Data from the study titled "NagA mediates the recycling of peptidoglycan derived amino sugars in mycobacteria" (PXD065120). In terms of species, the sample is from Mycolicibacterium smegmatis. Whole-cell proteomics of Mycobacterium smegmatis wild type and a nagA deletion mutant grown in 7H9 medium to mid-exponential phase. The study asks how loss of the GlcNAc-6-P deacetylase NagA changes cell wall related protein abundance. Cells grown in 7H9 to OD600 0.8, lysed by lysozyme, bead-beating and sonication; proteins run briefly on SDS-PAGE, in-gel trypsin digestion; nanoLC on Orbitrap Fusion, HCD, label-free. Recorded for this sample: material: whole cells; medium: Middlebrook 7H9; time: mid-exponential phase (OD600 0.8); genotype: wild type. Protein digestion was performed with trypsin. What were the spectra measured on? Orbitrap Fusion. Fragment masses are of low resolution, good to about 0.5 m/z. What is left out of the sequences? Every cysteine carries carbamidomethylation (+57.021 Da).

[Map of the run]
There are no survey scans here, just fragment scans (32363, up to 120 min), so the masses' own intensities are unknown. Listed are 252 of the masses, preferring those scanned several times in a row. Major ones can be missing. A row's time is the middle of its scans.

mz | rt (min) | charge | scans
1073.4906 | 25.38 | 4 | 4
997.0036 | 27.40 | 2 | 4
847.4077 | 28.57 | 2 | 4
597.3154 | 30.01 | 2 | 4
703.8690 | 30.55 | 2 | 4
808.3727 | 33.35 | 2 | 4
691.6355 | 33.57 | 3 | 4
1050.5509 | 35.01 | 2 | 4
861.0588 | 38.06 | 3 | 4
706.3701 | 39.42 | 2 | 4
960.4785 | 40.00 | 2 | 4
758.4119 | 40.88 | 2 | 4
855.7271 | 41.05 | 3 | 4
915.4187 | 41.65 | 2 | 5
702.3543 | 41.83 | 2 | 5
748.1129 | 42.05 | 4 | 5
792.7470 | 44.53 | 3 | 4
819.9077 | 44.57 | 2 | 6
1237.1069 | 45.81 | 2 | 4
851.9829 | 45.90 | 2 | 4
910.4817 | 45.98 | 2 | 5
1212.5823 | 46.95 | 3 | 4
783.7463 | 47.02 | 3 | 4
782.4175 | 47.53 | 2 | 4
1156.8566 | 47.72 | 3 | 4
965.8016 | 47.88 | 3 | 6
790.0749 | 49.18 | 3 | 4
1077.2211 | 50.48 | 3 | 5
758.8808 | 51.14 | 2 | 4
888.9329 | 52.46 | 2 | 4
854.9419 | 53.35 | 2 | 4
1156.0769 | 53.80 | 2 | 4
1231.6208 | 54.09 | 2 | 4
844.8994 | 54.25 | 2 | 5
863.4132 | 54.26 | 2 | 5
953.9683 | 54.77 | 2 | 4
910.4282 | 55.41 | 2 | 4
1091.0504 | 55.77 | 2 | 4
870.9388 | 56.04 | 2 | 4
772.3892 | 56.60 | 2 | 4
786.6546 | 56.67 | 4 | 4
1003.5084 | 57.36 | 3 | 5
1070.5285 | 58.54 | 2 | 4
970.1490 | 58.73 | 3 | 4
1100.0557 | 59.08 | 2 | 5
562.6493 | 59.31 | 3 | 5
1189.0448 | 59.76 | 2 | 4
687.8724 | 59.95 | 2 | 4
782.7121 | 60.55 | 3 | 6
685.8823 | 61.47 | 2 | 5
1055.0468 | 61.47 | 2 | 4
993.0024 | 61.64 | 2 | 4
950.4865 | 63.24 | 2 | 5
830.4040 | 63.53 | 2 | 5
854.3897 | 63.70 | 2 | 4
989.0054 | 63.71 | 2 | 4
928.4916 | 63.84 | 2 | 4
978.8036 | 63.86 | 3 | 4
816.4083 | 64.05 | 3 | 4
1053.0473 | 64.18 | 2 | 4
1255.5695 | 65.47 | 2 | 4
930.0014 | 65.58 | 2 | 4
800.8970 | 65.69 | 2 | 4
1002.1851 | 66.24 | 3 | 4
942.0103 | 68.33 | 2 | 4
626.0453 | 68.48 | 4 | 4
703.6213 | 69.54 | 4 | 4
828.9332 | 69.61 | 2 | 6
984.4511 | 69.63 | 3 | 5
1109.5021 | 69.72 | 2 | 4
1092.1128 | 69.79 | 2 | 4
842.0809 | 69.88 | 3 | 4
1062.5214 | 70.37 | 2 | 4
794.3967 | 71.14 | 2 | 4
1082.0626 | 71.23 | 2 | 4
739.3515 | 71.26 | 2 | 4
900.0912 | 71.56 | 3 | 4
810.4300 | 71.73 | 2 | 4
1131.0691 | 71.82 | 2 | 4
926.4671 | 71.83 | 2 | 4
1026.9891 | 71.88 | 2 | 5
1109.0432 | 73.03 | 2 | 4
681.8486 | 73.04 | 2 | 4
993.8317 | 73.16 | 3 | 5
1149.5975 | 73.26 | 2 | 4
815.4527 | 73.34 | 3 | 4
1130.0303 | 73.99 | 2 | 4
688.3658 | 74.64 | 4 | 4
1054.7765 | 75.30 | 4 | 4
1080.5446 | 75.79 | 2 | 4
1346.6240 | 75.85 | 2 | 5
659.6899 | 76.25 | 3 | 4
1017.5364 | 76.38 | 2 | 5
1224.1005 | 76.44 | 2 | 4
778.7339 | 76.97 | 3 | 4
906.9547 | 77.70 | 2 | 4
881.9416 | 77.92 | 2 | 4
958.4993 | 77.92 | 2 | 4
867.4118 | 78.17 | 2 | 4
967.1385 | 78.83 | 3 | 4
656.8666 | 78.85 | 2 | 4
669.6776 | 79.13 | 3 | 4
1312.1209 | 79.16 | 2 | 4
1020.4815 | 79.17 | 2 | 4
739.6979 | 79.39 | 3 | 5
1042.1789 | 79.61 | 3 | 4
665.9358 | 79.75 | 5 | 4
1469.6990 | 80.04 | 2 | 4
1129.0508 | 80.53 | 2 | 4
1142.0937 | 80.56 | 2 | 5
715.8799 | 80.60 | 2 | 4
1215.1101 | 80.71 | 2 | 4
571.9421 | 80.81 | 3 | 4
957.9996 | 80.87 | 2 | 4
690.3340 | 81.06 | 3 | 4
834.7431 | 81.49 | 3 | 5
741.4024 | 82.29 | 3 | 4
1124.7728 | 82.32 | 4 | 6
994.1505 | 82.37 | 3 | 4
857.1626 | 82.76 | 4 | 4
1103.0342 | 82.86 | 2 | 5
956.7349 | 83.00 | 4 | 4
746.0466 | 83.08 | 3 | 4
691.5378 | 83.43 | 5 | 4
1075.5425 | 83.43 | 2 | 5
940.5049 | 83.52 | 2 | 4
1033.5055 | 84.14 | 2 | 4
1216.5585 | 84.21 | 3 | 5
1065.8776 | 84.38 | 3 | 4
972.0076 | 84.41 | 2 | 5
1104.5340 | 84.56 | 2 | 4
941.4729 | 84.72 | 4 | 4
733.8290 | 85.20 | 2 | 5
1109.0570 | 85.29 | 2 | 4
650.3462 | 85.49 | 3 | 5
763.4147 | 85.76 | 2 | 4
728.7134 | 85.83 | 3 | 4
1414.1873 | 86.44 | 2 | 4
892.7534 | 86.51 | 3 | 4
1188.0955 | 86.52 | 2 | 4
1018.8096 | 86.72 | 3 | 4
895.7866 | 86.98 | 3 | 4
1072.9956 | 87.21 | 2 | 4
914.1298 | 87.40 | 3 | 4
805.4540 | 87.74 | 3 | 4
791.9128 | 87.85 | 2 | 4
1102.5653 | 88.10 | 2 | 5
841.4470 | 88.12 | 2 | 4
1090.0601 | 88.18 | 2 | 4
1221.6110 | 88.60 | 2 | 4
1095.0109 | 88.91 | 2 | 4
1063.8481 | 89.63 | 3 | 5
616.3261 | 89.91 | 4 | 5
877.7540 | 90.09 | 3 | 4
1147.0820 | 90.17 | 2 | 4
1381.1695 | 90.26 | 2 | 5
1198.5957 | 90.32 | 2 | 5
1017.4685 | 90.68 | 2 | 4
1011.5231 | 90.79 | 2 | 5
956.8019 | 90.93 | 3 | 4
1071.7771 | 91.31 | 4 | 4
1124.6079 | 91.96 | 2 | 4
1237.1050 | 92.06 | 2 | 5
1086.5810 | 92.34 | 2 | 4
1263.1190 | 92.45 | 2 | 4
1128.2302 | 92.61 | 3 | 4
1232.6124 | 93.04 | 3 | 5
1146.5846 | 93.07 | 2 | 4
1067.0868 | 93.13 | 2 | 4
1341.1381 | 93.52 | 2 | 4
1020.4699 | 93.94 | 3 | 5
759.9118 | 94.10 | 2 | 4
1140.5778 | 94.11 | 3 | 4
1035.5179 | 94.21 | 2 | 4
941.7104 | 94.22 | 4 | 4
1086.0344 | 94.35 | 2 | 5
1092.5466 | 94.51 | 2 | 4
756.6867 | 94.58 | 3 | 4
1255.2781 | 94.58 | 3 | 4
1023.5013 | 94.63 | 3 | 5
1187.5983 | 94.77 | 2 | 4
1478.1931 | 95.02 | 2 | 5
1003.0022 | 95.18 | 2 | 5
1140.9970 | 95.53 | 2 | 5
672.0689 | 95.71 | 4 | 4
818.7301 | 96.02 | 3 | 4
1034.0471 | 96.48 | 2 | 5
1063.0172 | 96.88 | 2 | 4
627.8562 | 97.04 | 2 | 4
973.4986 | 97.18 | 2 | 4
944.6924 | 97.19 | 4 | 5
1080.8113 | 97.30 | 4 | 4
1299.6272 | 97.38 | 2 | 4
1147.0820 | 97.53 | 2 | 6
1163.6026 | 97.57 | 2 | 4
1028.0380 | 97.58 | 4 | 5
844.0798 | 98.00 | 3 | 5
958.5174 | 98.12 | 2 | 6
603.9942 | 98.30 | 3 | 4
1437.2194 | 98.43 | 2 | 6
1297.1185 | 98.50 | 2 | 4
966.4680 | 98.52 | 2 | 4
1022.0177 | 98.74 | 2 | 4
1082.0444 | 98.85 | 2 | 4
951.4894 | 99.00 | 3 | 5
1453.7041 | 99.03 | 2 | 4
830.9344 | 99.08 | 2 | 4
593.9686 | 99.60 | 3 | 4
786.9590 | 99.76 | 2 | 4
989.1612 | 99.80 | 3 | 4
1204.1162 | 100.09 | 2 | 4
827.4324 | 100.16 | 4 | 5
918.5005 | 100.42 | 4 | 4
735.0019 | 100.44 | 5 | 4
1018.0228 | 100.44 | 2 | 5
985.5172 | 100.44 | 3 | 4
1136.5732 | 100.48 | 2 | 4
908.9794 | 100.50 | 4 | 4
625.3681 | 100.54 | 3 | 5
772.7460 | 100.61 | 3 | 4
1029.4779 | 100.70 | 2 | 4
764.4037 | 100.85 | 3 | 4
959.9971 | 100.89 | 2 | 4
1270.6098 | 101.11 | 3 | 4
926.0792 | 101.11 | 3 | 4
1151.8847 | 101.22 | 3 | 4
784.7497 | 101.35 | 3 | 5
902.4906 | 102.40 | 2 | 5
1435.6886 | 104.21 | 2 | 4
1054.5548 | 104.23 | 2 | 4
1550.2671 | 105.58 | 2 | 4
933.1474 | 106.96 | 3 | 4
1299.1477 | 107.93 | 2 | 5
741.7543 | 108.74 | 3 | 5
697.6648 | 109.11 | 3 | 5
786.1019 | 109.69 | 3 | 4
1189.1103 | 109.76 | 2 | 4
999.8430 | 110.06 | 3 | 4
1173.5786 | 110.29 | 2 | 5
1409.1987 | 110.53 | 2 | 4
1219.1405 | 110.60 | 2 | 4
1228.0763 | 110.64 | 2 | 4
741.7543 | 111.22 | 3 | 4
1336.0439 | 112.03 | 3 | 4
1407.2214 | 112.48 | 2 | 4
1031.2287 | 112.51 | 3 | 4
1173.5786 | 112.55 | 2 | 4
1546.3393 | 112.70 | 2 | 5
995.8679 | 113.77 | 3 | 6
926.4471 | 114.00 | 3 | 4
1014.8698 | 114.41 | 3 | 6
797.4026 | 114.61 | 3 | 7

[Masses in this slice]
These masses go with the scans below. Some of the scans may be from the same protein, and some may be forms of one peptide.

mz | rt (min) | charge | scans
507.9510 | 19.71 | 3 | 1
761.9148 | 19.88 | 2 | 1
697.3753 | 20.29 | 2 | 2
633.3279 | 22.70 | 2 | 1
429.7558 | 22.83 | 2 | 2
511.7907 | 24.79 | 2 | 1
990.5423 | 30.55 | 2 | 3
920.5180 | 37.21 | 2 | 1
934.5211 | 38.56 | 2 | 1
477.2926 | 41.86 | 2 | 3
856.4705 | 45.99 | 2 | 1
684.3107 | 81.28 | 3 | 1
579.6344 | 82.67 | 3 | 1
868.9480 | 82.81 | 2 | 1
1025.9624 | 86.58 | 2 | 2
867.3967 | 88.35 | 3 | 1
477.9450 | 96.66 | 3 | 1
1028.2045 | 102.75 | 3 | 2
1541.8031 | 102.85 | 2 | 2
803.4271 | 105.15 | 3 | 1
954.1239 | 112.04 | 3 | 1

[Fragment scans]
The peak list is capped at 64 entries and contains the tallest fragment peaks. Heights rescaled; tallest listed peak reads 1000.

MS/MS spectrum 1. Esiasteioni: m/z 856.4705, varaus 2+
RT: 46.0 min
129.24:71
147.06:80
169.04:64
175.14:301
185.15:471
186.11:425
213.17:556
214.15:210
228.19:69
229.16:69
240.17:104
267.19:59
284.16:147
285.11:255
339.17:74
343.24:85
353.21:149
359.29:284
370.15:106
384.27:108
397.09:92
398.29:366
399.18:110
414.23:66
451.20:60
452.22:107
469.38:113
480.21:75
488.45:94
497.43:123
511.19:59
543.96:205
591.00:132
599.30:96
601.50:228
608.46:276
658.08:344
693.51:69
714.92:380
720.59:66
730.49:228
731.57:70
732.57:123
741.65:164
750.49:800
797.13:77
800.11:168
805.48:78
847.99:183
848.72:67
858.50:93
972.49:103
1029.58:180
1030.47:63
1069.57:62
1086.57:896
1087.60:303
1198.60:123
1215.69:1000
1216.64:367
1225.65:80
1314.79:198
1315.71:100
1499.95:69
Ranked matches: {"LVANVEGGNKELEALR": 0.99}
Source protein: Ketol-acid reductoisomerase (NADP(+)) (ilvC, A0QUX8)
Interpreted peaks:
175.14	y1
185.15	a2
213.17	b2
267.19	b3-NH3
284.16	b3
359.29	y3
398.29	b4
399.18	b4+i
469.38	a5
480.21	b5-NH3
488.45	y4
497.43	b5
543.96	y10²⁺
601.50	y5
608.46	b6-H2O or y11²⁺
658.08	y12²⁺
714.92	y13²⁺
730.49	y6
731.57	y6+i
741.65	y14-H2O²⁺
750.49	y14²⁺
800.11	y15²⁺
858.50	y7
972.49	y8
1029.58	y9
1030.47	y9+i
1069.57	y10-NH3
1086.57	y10
1087.60	y10+i
1198.60	y11-NH3
1215.69	y11
1216.64	y11+i
1314.79	y12
1315.71	y12+i
1499.95	y14

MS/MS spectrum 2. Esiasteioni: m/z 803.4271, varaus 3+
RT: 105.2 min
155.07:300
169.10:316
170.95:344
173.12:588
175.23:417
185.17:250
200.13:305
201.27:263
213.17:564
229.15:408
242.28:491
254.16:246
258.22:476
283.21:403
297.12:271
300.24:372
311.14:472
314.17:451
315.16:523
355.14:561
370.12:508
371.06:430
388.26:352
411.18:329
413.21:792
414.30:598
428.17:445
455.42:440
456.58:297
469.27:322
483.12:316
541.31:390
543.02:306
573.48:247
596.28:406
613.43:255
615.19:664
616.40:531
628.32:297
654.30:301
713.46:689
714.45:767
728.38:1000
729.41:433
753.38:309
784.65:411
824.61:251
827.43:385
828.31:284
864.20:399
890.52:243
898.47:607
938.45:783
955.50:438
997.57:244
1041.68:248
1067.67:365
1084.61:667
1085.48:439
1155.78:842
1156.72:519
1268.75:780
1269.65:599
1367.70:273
Ranked matches: {"ATQSLLQADLVLAEQVISDHEK": 0.99}
Source protein: Phosphate-specific transport system accessory protein PhoU (phoU, A0R4B7)
Interpreted peaks:
173.12	b2
388.26	b4
413.21	y3
615.19	y5
728.38	y6
729.41	y6+i
827.43	y7
898.47	y16²⁺
955.50	y8
1041.68	b10
1084.61	y9
1085.48	y9+i
1155.78	y10
1156.72	y10+i
1268.75	y11
1269.65	y11+i
1367.70	y12

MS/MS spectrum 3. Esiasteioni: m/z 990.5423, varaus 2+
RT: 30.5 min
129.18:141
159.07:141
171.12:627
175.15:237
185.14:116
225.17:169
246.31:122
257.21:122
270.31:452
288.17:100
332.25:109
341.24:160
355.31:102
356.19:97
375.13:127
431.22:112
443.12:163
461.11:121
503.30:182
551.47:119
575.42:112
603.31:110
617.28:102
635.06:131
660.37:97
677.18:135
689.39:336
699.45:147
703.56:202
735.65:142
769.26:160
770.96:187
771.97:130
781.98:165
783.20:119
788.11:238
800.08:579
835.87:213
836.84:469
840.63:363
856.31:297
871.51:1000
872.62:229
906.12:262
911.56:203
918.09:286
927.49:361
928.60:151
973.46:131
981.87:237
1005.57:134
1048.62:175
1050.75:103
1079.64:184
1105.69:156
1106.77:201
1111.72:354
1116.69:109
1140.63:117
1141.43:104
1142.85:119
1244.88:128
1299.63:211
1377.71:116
Ranked matches: no peptide assigned

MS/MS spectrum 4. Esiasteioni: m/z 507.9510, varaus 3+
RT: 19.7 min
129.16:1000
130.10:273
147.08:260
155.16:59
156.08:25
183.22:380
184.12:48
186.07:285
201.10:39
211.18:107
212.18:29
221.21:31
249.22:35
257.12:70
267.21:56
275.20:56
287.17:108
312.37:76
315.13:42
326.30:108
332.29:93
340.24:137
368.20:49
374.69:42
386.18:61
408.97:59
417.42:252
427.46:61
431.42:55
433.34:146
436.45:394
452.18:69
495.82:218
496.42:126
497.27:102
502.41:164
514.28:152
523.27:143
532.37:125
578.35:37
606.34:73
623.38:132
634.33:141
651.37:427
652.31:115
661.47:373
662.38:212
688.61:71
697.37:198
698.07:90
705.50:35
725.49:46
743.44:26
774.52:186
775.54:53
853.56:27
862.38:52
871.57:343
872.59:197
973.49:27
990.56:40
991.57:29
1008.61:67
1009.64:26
Ranked matches: {"KANAEHPIEVTGKK": 0.99}
Source protein: Ketol-acid reductoisomerase (NADP(+)) (ilvC, A0QUX8)
Interpreted peaks:
129.16	y1-H2O
147.08	y1
183.22	b2-NH3
275.20	y2
326.30	b6²⁺
332.29	y3
368.20	b4-NH3
374.69	b7²⁺
431.42	b8²⁺
433.34	y4
436.45	y8²⁺
495.82	b9²⁺ or y9-H2O²⁺
514.28	b5
532.37	y5
623.38	a6
634.33	b6-NH3
651.37	b6
652.31	b6+i
661.47	y6
662.38	y6+i
697.37	y13²⁺
774.52	y7
775.54	y7+i
853.56	y8-H2O
871.57	y8
872.59	y8+i
973.49	b9-NH3
990.56	b9
1008.61	y9
1009.64	y9+i

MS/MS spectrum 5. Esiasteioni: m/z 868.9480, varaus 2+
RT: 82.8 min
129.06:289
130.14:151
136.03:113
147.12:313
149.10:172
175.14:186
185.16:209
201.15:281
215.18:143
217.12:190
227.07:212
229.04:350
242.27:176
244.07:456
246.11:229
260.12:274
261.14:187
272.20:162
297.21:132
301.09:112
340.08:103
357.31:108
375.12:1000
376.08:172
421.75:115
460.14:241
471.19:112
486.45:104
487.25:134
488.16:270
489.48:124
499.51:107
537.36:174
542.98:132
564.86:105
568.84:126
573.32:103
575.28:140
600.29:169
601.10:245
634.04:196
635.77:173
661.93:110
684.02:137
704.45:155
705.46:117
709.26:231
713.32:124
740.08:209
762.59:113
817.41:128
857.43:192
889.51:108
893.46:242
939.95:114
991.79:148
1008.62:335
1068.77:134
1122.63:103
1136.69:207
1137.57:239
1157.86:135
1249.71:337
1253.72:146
Ranked matches: {"MQDILKDIQDGSFVK": 0.99}
Source protein: Ketol-acid reductoisomerase (NADP(+)) (ilvC, A0QUX8)
Interpreted peaks:
129.06	y1-H2O
147.12	y1
246.11	y2
260.12	b2
375.12	b3
376.08	b3+i
460.14	a4
471.19	b4-NH3
488.16	b4
537.36	y5
568.84	y10²⁺
573.32	a5
893.46	y8
1008.62	y9
1136.69	y10
1249.71	y11

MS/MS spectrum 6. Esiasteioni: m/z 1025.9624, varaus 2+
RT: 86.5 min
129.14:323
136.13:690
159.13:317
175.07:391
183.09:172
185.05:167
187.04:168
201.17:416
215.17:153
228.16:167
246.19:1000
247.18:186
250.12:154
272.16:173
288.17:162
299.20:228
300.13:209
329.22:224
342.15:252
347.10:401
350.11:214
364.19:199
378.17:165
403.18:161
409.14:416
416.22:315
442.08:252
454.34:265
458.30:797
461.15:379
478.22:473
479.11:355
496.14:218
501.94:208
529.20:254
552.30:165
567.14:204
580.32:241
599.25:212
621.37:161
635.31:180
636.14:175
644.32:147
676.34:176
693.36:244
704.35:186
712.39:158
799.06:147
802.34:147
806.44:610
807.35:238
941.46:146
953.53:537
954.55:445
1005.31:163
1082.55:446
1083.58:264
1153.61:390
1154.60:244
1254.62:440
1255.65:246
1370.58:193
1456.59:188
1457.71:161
Ranked matches: {"MNYSVSDTAEFGGYLSGPR": 0.99}
Source protein: Ketol-acid reductoisomerase (NADP(+)) (ilvC, A0QUX8)
Interpreted peaks:
136.13	imm. Y
175.07	y1
228.16	b2-H2O
246.19	b2
272.16	y2
329.22	y3
409.14	b3
416.22	y4
478.22	b4-H2O
496.14	b4
529.20	y5
676.34	y13-H2O²⁺
806.44	y8
807.35	y8+i
941.46	a9
953.53	y9
1082.55	y10
1083.58	y10+i
1153.61	y11
1154.60	y11+i
1254.62	y12
1255.65	y12+i
1456.59	y14
1457.71	y14+i

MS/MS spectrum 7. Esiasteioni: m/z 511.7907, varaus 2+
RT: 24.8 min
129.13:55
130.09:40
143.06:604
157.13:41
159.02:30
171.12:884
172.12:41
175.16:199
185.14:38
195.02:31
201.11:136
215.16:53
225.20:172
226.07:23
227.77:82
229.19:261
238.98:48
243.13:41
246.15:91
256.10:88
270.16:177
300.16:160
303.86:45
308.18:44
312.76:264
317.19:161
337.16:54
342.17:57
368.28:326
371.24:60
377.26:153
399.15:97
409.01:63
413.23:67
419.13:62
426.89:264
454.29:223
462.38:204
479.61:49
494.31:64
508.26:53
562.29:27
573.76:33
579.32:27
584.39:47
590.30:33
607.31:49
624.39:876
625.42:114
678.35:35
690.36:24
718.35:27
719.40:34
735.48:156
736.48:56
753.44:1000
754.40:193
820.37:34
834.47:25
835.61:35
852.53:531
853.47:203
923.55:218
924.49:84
Ranked matches: {"VAVELGHAAR": 0.99}
Source protein: Phosphate-specific transport system accessory protein PhoU (phoU, A0R4B7)
Interpreted peaks:
143.06	a2
157.13	y1-H2O
171.12	b2
175.16	y1
229.19	y2-NH3
246.15	y2
256.10	y5²⁺
270.16	b3
300.16	y3-NH3
312.76	y6²⁺
317.19	y3
368.28	y7-H2O²⁺
371.24	a4
377.26	y7²⁺
399.15	b4
426.89	y8²⁺
454.29	y4
462.38	y9²⁺
607.31	y6-NH3
624.39	y6
625.42	y6+i
735.48	y7-H2O
753.44	y7
754.40	y7+i
834.47	y8-H2O
852.53	y8
853.47	y8+i
923.55	y9
924.49	y9+i

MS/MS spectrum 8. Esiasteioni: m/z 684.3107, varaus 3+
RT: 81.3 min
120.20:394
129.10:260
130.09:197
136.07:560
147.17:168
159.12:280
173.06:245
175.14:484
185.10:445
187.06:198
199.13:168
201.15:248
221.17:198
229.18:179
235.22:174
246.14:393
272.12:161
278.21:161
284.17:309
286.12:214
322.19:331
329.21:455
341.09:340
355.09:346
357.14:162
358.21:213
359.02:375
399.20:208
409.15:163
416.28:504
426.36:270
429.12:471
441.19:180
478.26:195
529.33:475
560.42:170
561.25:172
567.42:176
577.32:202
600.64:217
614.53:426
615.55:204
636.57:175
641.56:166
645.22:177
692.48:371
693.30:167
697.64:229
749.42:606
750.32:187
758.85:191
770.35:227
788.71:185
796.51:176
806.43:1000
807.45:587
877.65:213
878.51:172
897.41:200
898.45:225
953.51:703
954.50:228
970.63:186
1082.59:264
Same neutral mass as scan 6, in a different charge state, but 5 min earlier. Recurring here: that scan's y1, y2, y3, y4, y5, y8, y9 and y10.
Ranked matches: {"MNYSVSDTAEFGGYLSGPR": 0.99}
Source protein: Ketol-acid reductoisomerase (NADP(+)) (ilvC, A0QUX8)
Interpreted peaks:
120.20	imm. F
136.07	imm. Y
175.14	y1
246.14	b2
272.12	y2
329.21	y3
399.20	y4-NH3 or b7²⁺
409.15	b3
416.28	y4
478.26	b4-H2O
529.33	y5
577.32	y11²⁺ or b5-H2O
614.53	b11-H2O²⁺
692.48	y6
693.30	y6+i
749.42	y7
750.32	y7+i
806.43	y8
807.45	y8+i
898.45	b8
953.51	y9
954.50	y9+i
1082.59	y10

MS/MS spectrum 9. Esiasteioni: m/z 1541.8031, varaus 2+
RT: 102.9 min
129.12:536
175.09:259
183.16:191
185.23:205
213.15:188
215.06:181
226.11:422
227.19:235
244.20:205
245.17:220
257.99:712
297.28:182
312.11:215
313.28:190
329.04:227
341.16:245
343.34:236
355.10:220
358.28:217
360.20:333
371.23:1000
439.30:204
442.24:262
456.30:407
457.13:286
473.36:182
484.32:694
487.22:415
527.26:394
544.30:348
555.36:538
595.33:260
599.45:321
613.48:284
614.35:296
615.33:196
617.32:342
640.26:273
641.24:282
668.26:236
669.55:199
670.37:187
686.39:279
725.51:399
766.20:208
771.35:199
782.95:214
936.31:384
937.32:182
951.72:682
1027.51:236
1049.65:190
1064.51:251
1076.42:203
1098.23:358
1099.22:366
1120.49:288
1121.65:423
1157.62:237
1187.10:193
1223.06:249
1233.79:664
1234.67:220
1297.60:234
Ranked matches: {"GVPCLIAIDQDPKGEGQALALSYAAAIGGAR": 0.90}
Source protein: Ketol-acid reductoisomerase (NADP(+)) (ilvC, A0QUX8)
Interpreted peaks:
129.12	a2
175.09	y1
226.11	a3
360.20	y4
473.36	y5
527.26	b5
544.30	y6
640.26	b6
668.26	y8-H2O
686.39	y8
936.31	y10
937.32	y10+i
1049.65	y11
1120.49	y12
1233.79	y13
1234.67	y13+i

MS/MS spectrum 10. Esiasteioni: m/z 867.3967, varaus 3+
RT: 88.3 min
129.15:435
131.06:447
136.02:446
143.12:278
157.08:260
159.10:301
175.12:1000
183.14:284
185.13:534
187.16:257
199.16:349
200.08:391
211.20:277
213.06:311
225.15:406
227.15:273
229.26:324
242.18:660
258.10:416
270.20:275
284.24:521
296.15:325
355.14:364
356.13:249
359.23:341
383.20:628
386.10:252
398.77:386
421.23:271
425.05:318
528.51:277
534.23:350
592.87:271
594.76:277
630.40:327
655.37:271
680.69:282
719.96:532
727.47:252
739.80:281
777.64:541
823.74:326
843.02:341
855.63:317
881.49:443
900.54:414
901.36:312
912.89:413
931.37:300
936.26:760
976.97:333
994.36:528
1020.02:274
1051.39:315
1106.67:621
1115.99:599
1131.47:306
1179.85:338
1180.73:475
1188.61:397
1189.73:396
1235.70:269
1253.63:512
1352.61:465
Ranked matches: {"IQEEDDAMDDLHGHLFTVLMDR": 0.99}
Source protein: Phosphate-specific transport system accessory protein PhoU (phoU, A0R4B7)
Interpreted peaks:
157.08	y1-H2O
175.12	y1
211.20	y3²⁺
225.15	b2-NH3
242.18	b2
421.23	y3
534.23	y4
594.76	y10²⁺ or y15-H2O³⁺
719.96	y12²⁺
727.47	b19³⁺
777.64	y13²⁺
881.49	y7
900.54	y15²⁺
936.26	y16²⁺
1051.39	y18²⁺
1115.99	y19²⁺
1131.47	y9
1179.85	y20²⁺
1188.61	y10

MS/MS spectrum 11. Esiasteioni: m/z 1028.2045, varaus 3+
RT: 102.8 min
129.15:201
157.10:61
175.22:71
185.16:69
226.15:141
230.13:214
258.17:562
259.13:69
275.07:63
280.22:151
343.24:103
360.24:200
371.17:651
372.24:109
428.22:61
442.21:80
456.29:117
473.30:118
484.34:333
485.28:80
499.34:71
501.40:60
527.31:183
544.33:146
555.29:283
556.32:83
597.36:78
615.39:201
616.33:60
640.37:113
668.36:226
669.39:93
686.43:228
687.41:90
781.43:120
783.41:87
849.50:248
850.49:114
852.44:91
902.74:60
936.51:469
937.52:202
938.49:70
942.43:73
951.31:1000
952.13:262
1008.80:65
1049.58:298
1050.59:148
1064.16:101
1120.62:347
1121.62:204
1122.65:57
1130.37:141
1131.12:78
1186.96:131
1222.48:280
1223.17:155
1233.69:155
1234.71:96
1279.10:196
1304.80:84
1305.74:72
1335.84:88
Same neutral mass as scan 9, in a different charge state and at about the same time. Shared peaks include scan 9's y4, y5, y6, y8, y10, y11, y12 and y13.
Ranked matches: {"GVPCLIAIDQDPKGEGQALALSYAAAIGGAR": 0.99}
Source protein: Ketol-acid reductoisomerase (NADP(+)) (ilvC, A0QUX8)
Interpreted peaks:
129.15	a2
175.22	y1
226.15	a3
343.24	y4-NH3
360.24	y4
456.29	y5-NH3
473.30	y5
499.34	a5
527.31	b5
544.33	y6
597.36	y7-H2O
615.39	y7
616.33	y7+i
640.37	b6
668.36	y8-H2O
686.43	y8
687.41	y8+i
849.50	y9
850.49	y9+i
902.74	y19²⁺
936.51	y10
937.52	y10+i
951.31	y20²⁺
1049.58	y11
1120.62	y12
1121.62	y12+i
1130.37	y23²⁺
1186.96	y24²⁺
1222.48	y25²⁺
1233.69	y13
1279.10	y26²⁺
1304.80	y14

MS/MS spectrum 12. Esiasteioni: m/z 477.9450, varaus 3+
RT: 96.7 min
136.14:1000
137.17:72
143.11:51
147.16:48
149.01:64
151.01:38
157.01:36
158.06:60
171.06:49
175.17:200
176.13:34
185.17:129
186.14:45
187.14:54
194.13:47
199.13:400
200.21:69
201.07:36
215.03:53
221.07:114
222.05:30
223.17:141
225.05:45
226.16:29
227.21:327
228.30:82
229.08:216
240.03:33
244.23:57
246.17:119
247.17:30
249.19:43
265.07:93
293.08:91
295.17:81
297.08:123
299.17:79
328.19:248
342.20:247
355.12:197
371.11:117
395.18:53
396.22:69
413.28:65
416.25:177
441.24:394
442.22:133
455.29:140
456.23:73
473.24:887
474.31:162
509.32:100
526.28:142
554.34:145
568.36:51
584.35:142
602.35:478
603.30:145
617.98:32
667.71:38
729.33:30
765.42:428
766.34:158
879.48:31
Ranked matches: {"LIVDLIYEGGIAR": 0.99}
Source protein: Ketol-acid reductoisomerase (NADP(+)) (ilvC, A0QUX8)
Interpreted peaks:
136.14	imm. Y
158.06	y1-NH3
175.17	y1
199.13	a2
227.21	b2
229.08	y2-NH3
246.17	y2
342.20	y3-NH3
413.28	a4
416.25	y4
441.24	b4
442.22	b4+i
455.29	y5-H2O
473.24	y5
474.31	y5+i
554.34	b5
584.35	y6-H2O
602.35	y6
765.42	y7
766.34	y7+i

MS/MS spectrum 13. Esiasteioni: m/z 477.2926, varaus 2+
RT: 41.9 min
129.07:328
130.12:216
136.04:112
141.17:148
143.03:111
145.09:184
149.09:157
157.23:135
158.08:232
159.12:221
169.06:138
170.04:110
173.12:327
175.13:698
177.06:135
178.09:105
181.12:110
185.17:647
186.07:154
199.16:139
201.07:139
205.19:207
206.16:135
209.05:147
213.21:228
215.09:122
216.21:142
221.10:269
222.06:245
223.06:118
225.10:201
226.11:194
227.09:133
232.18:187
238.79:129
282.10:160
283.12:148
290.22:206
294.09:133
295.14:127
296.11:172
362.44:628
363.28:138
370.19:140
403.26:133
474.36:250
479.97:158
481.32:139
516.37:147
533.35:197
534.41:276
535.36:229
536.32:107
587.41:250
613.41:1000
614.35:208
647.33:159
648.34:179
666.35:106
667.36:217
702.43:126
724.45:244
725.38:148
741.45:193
Ranked matches: {"VIQPLIDR": 0.99}
Source protein: Large-conductance mechanosensitive channel (mscL, I7G7T0)
Interpreted peaks:
175.13	y1
185.17	a2
213.21	b2
290.22	y2
362.44	y6-H2O²⁺
403.26	y3
516.37	y4
533.35	b5-H2O
534.41	b5-NH3
613.41	y5
614.35	y5+i
724.45	y6-NH3
725.38	y6-NH3+i
741.45	y6

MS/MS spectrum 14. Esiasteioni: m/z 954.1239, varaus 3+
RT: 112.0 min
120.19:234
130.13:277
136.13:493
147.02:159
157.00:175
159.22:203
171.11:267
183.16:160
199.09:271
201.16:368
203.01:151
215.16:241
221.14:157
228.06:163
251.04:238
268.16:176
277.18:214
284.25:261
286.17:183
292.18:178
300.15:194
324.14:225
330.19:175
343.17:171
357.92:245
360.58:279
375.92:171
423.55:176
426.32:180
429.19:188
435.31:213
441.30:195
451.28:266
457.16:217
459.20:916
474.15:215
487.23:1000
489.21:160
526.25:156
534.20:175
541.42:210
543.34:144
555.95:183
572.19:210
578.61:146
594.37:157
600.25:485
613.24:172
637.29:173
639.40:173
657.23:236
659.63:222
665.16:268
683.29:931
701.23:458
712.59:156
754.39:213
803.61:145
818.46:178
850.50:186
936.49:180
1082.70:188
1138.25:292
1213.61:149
Ranked matches: {"TGFEVMVEAGYAPEMAYFEVLHELK": 0.90}
Source protein: Ketol-acid reductoisomerase (NADP(+)) (ilvC, A0QUX8)
Interpreted peaks:
120.19	imm. F
130.13	y1-NH3
136.13	imm. Y
147.02	y1
159.22	b2
435.31	b4
526.25	y4
534.20	b5
639.40	y5
665.16	b6
803.61	y13²⁺
850.50	y7-NH3
936.49	a9
1213.61	y21²⁺

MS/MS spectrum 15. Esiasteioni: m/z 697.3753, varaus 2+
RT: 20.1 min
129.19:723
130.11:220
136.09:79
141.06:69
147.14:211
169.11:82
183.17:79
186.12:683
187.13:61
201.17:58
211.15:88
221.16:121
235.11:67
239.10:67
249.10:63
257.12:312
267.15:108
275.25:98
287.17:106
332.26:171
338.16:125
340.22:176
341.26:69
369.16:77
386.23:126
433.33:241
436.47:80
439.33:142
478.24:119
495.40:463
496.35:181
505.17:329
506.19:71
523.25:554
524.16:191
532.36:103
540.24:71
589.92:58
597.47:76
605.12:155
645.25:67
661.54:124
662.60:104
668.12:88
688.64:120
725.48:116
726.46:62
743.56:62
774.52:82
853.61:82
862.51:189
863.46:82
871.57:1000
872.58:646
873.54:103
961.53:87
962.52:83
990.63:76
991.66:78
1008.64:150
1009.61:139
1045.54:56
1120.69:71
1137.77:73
Compared with scan 4, this peptide measures about 128.10 Da lighter. Shared peaks include that scan's y3, y4, y5, y6, y7, y8, y8²⁺ and y9. Moved by the same mass: that scan's b5 to 386.23 (b4 here), b6 to 523.25 (b5 here), b9 to 862.51 (b8 here).
Ranked matches: {"ANAEHPIEVTGKK": 0.99}
Source protein: Ketol-acid reductoisomerase (NADP(+)) (ilvC, A0QUX8)
Interpreted peaks:
129.19	y1-H2O
147.14	y1
169.11	b2-NH3
186.12	b2
239.10	b3-H2O
257.12	b3
275.25	y2
332.26	y3
369.16	b4-NH3
386.23	b4
433.33	y4
436.47	y8²⁺
505.17	b5-H2O or y9²⁺
523.25	b5
524.16	b5+i
532.36	y5
605.12	y11²⁺
661.54	y6
688.64	p-H2O²⁺
774.52	y7
853.61	y8-H2O
862.51	b8
863.46	b8+i
871.57	y8
872.58	y8+i
961.53	b9
990.63	y9-H2O
991.66	y9-NH3
1008.64	y9
1045.54	b10-NH3
1120.69	y10-NH3
1137.77	y10

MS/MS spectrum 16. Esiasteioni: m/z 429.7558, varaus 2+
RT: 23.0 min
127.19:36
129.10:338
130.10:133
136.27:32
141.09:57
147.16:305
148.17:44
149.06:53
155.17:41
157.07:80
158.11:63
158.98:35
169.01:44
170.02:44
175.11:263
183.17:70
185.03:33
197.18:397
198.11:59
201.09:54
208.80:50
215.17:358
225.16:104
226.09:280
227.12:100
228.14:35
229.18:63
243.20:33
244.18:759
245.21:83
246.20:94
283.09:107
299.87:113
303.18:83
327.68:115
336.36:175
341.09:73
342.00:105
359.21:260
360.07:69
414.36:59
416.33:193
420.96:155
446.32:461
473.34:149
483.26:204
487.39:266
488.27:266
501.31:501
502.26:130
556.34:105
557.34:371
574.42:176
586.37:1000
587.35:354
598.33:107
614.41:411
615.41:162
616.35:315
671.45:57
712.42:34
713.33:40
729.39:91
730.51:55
Ranked matches: {"ELEALRK": 0.99}
Source protein: Ketol-acid reductoisomerase (NADP(+)) (ilvC, A0QUX8)
Interpreted peaks:
129.10	y1-H2O
147.16	y1
215.17	a2
225.16	b2-H2O
243.20	b2
244.18	y4²⁺
303.18	y2
416.33	y3
420.96	p-H2O²⁺
487.39	y4
556.34	b5
598.33	y5-H2O
616.35	y5
729.39	y6
730.51	y6+i

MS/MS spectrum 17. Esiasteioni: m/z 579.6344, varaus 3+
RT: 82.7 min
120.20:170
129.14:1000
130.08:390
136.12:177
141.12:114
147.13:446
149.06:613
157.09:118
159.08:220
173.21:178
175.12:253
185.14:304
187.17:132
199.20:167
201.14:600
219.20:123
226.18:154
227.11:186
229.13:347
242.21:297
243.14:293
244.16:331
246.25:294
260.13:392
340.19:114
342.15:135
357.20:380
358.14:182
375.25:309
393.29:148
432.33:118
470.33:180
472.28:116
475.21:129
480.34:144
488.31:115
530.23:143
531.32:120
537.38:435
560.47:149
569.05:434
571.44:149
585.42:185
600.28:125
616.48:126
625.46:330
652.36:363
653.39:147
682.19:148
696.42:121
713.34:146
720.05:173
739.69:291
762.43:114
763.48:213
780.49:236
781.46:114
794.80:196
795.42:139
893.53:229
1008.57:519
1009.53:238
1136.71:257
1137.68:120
The same neutral mass as scan 5, in a different charge state and at about the same time. The peaks in common include that scan's b4, y1, y2, y5, y8, y9, y10 and y10²⁺.
Ranked matches: {"MQDILKDIQDGSFVK": 0.99}
Source protein: Ketol-acid reductoisomerase (NADP(+)) (ilvC, A0QUX8)
Interpreted peaks:
120.20	imm. F
129.14	y1-H2O
147.13	y1
242.21	b2-H2O
246.25	y2
260.13	b2
357.20	b3-H2O
375.25	b3
393.29	y3
470.33	b8-H2O²⁺ or b4-H2O
480.34	y4
488.31	b4
537.38	y5
569.05	y10²⁺
625.46	y11²⁺
652.36	y6
653.39	y6+i
682.19	y12²⁺
739.69	y13²⁺
762.43	y7-H2O
780.49	y7
781.46	y7+i
893.53	y8
1008.57	y9
1009.53	y9+i
1136.71	y10
1137.68	y10+i

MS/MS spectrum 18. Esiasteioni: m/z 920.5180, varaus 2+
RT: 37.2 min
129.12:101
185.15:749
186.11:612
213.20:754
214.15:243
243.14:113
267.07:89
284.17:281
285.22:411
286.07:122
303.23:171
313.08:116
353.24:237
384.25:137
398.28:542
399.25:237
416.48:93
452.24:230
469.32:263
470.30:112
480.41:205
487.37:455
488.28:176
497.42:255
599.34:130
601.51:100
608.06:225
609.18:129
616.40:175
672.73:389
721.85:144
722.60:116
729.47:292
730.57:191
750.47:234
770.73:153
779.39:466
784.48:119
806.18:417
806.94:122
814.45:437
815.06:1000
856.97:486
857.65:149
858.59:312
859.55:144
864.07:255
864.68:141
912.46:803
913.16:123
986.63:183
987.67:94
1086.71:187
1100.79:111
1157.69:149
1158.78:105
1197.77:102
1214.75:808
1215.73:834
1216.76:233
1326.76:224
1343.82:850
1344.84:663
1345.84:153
Against scan 1, this peptide measures about 128.10 Da heavier. Shared peaks include scan 1's b2, b3, b4 and b5. Moved by the same mass: that scan's y1 to 303.23 (y2 here), y3 to 487.37 (y4 here), y4 to 616.40 (y5 here), y5 to 729.47 (y6 here), y6 to 858.59 (y7 here).
Ranked matches: {"LVANVEGGNKELEALRK": 0.99}
Source protein: Ketol-acid reductoisomerase (NADP(+)) (ilvC, A0QUX8)
Interpreted peaks:
129.12	y1-H2O
185.15	a2
213.20	b2
284.17	b3
285.22	y2-H2O
303.23	y2
398.28	b4
469.32	a5 or y4-H2O
480.41	b5-NH3
487.37	y4
488.28	y4+i
497.42	b5
599.34	y5-NH3
608.06	y11²⁺
616.40	y5
672.73	y12²⁺
721.85	y13²⁺
729.47	y6
779.39	y14²⁺
814.45	y15²⁺
858.59	y7
859.55	y7+i
864.07	y16²⁺
912.46	p-NH3²⁺
986.63	y8
987.67	y8+i
1100.79	y9
1157.69	y10
1158.78	y10+i
1214.75	y11
1326.76	y12-NH3
1343.82	y12
1344.84	y12+i

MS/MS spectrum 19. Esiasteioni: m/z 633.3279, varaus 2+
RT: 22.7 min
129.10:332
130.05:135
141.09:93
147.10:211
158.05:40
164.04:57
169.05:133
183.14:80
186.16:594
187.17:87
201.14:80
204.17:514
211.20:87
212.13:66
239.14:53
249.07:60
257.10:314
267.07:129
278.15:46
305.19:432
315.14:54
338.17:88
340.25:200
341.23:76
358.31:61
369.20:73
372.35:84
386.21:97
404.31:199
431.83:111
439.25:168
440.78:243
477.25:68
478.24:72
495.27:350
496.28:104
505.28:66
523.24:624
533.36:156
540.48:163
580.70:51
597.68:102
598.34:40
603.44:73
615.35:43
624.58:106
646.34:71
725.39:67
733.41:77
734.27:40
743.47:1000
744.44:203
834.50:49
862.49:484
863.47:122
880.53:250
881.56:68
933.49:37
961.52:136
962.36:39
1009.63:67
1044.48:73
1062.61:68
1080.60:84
Against scan 15, the neutral mass is about 128.09 Da lighter. Recurring here: scan 15's b2, b3, b4, b5, b8, b9 and y1. Shifted by that mass: scan 15's y3 to 204.17 (y2 here), y4 to 305.19 (y3 here), y5 to 404.31 (y4 here), y6 to 533.36 (y5 here), y7 to 646.34 (y6 here).
Ranked matches: {"ANAEHPIEVTGK": 0.99}
Source protein: Ketol-acid reductoisomerase (NADP(+)) (ilvC, A0QUX8)
Interpreted peaks:
129.10	y1-H2O
147.10	y1
158.05	a2
169.05	b2-NH3
186.16	b2
204.17	y2
239.14	b3-H2O
257.10	b3
305.19	y3
358.31	a4
369.20	b4-NH3
372.35	y7²⁺
386.21	b4
404.31	y4
431.83	b8²⁺ or y8-H2O²⁺
440.78	y8²⁺
495.27	a5
523.24	b5
533.36	y5
603.44	b6-NH3
624.58	p-H2O²⁺
646.34	y6
725.39	y7-H2O
733.41	b7
734.27	b7+i
743.47	y7
744.44	y7+i
834.50	a8
862.49	b8
880.53	y8
881.56	y8+i
933.49	a9
961.52	b9
962.36	b9+i
1009.63	y9
1044.48	b10-H2O
1080.60	y10

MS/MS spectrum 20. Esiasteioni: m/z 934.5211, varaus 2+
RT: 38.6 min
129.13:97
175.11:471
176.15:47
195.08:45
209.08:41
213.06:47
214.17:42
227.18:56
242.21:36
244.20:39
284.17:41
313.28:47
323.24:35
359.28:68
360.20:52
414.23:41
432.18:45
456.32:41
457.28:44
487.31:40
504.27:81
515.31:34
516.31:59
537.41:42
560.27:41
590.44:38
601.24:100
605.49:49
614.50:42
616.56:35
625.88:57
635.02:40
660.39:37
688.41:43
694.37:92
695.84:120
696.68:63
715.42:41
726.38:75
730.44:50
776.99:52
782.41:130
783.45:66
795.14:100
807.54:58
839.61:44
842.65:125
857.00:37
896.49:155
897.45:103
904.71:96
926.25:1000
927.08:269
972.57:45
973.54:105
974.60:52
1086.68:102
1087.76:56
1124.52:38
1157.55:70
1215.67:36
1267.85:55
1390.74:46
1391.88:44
Against scan 1, the neutral mass is about 156.10 Da heavier. The peaks in common include scan 1's y1, y3, y5, y6, y8, y10 and y11.
Ranked matches: {"RLVANVEGGNKELEALR": 0.99}
Source protein: Ketol-acid reductoisomerase (NADP(+)) (ilvC, A0QUX8)
Interpreted peaks:
129.13	a1
175.11	y1
242.21	a2
359.28	y3
515.31	y9²⁺
537.41	b5-NH3
601.24	y5
730.44	y6
782.41	b7
783.45	b7+i
839.61	b8
896.49	b9
897.45	b9+i
972.57	y8
1086.68	y10
1087.76	y10+i
1215.67	y11

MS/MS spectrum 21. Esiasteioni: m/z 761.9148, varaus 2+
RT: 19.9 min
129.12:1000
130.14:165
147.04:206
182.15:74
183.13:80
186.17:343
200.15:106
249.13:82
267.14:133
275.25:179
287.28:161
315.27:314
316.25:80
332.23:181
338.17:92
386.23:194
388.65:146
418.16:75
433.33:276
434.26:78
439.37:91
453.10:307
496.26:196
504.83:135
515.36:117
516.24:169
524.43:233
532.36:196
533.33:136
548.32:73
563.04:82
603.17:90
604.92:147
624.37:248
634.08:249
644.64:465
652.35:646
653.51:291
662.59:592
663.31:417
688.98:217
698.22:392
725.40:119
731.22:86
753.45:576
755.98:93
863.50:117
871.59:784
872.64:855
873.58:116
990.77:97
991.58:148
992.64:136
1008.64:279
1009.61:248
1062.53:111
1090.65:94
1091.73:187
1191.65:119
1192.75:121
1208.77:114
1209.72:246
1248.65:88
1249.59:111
Against scan 4, this peptide measures about 0.98 Da heavier. Shared peaks include that scan's y1, y2, y3, y4, y5, y8 and y9.
Ranked matches: {"KAN(deam)AEHPIEVTGKK": 0.98}
Source protein: Ketol-acid reductoisomerase (NADP(+)) (ilvC, A0QUX8)
Interpreted peaks:
129.12	y1-H2O
147.04	y1
182.15	b2-H2O
183.13	b2-NH3
200.15	b2
275.25	y2
287.28	a3
315.27	b3
332.23	y3
386.23	b4
433.33	y4
434.26	y4+i
504.83	y9²⁺
515.36	b5 or y5-NH3
532.36	y5
604.92	y11²⁺
624.37	a6
652.35	b6
653.51	b6+i
662.59	y12²⁺
688.98	b13²⁺ or y13-H2O²⁺
698.22	y13²⁺
871.59	y8
991.58	b9 or y9-NH3
1008.64	y9
1090.65	b10
1191.65	b11
1208.77	y11
1248.65	b12

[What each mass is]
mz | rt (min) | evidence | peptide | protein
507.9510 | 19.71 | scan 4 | KANAEHPIEVTGKK | ilvC
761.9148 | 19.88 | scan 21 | KAN(deam)AEHPIEVTGKK | ilvC
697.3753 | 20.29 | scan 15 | ANAEHPIEVTGKK | ilvC
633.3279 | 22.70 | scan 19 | ANAEHPIEVTGK | ilvC
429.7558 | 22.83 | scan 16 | ELEALRK | ilvC
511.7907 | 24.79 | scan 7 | VAVELGHAAR | phoU
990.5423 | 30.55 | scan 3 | not assigned | -
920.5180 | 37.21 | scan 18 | LVANVEGGNKELEALRK | ilvC
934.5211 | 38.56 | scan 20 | RLVANVEGGNKELEALR | ilvC
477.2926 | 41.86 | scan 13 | VIQPLIDR | mscL
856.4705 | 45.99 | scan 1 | LVANVEGGNKELEALR | ilvC
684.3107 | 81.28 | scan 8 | MNYSVSDTAEFGGYLSGPR | ilvC
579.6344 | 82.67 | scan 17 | MQDILKDIQDGSFVK | ilvC
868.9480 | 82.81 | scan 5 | MQDILKDIQDGSFVK | ilvC
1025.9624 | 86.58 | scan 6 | MNYSVSDTAEFGGYLSGPR | ilvC
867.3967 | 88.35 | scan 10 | IQEEDDAMDDLHGHLFTVLMDR | phoU
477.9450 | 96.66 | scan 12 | LIVDLIYEGGIAR | ilvC
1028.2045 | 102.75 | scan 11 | GVPCLIAIDQDPKGEGQALALSYAAAIGGAR | ilvC
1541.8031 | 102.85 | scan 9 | GVPCLIAIDQDPKGEGQALALSYAAAIGGAR | ilvC
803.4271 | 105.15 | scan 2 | ATQSLLQADLVLAEQVISDHEK | phoU
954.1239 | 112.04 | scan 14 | TGFEVMVEAGYAPEMAYFEVLHELK | ilvC

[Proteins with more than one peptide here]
- Scans 1, 4, 5, 6, 8, 9, 11, 12, 14, 15, 16, 17, 18, 19, 20 and 21: 12 peptides of Ketol-acid reductoisomerase (NADP(+)) (ilvC, A0QUX8). These scans cover residues 147-177, 210-266 and 276-321 of its 337 residues.
- Scans 2, 7 and 10: 3 peptides of Phosphate-specific transport system accessory protein PhoU (phoU, A0R4B7). These scans cover residues 30-51, 127-136 and 150-171 of its 222 residues.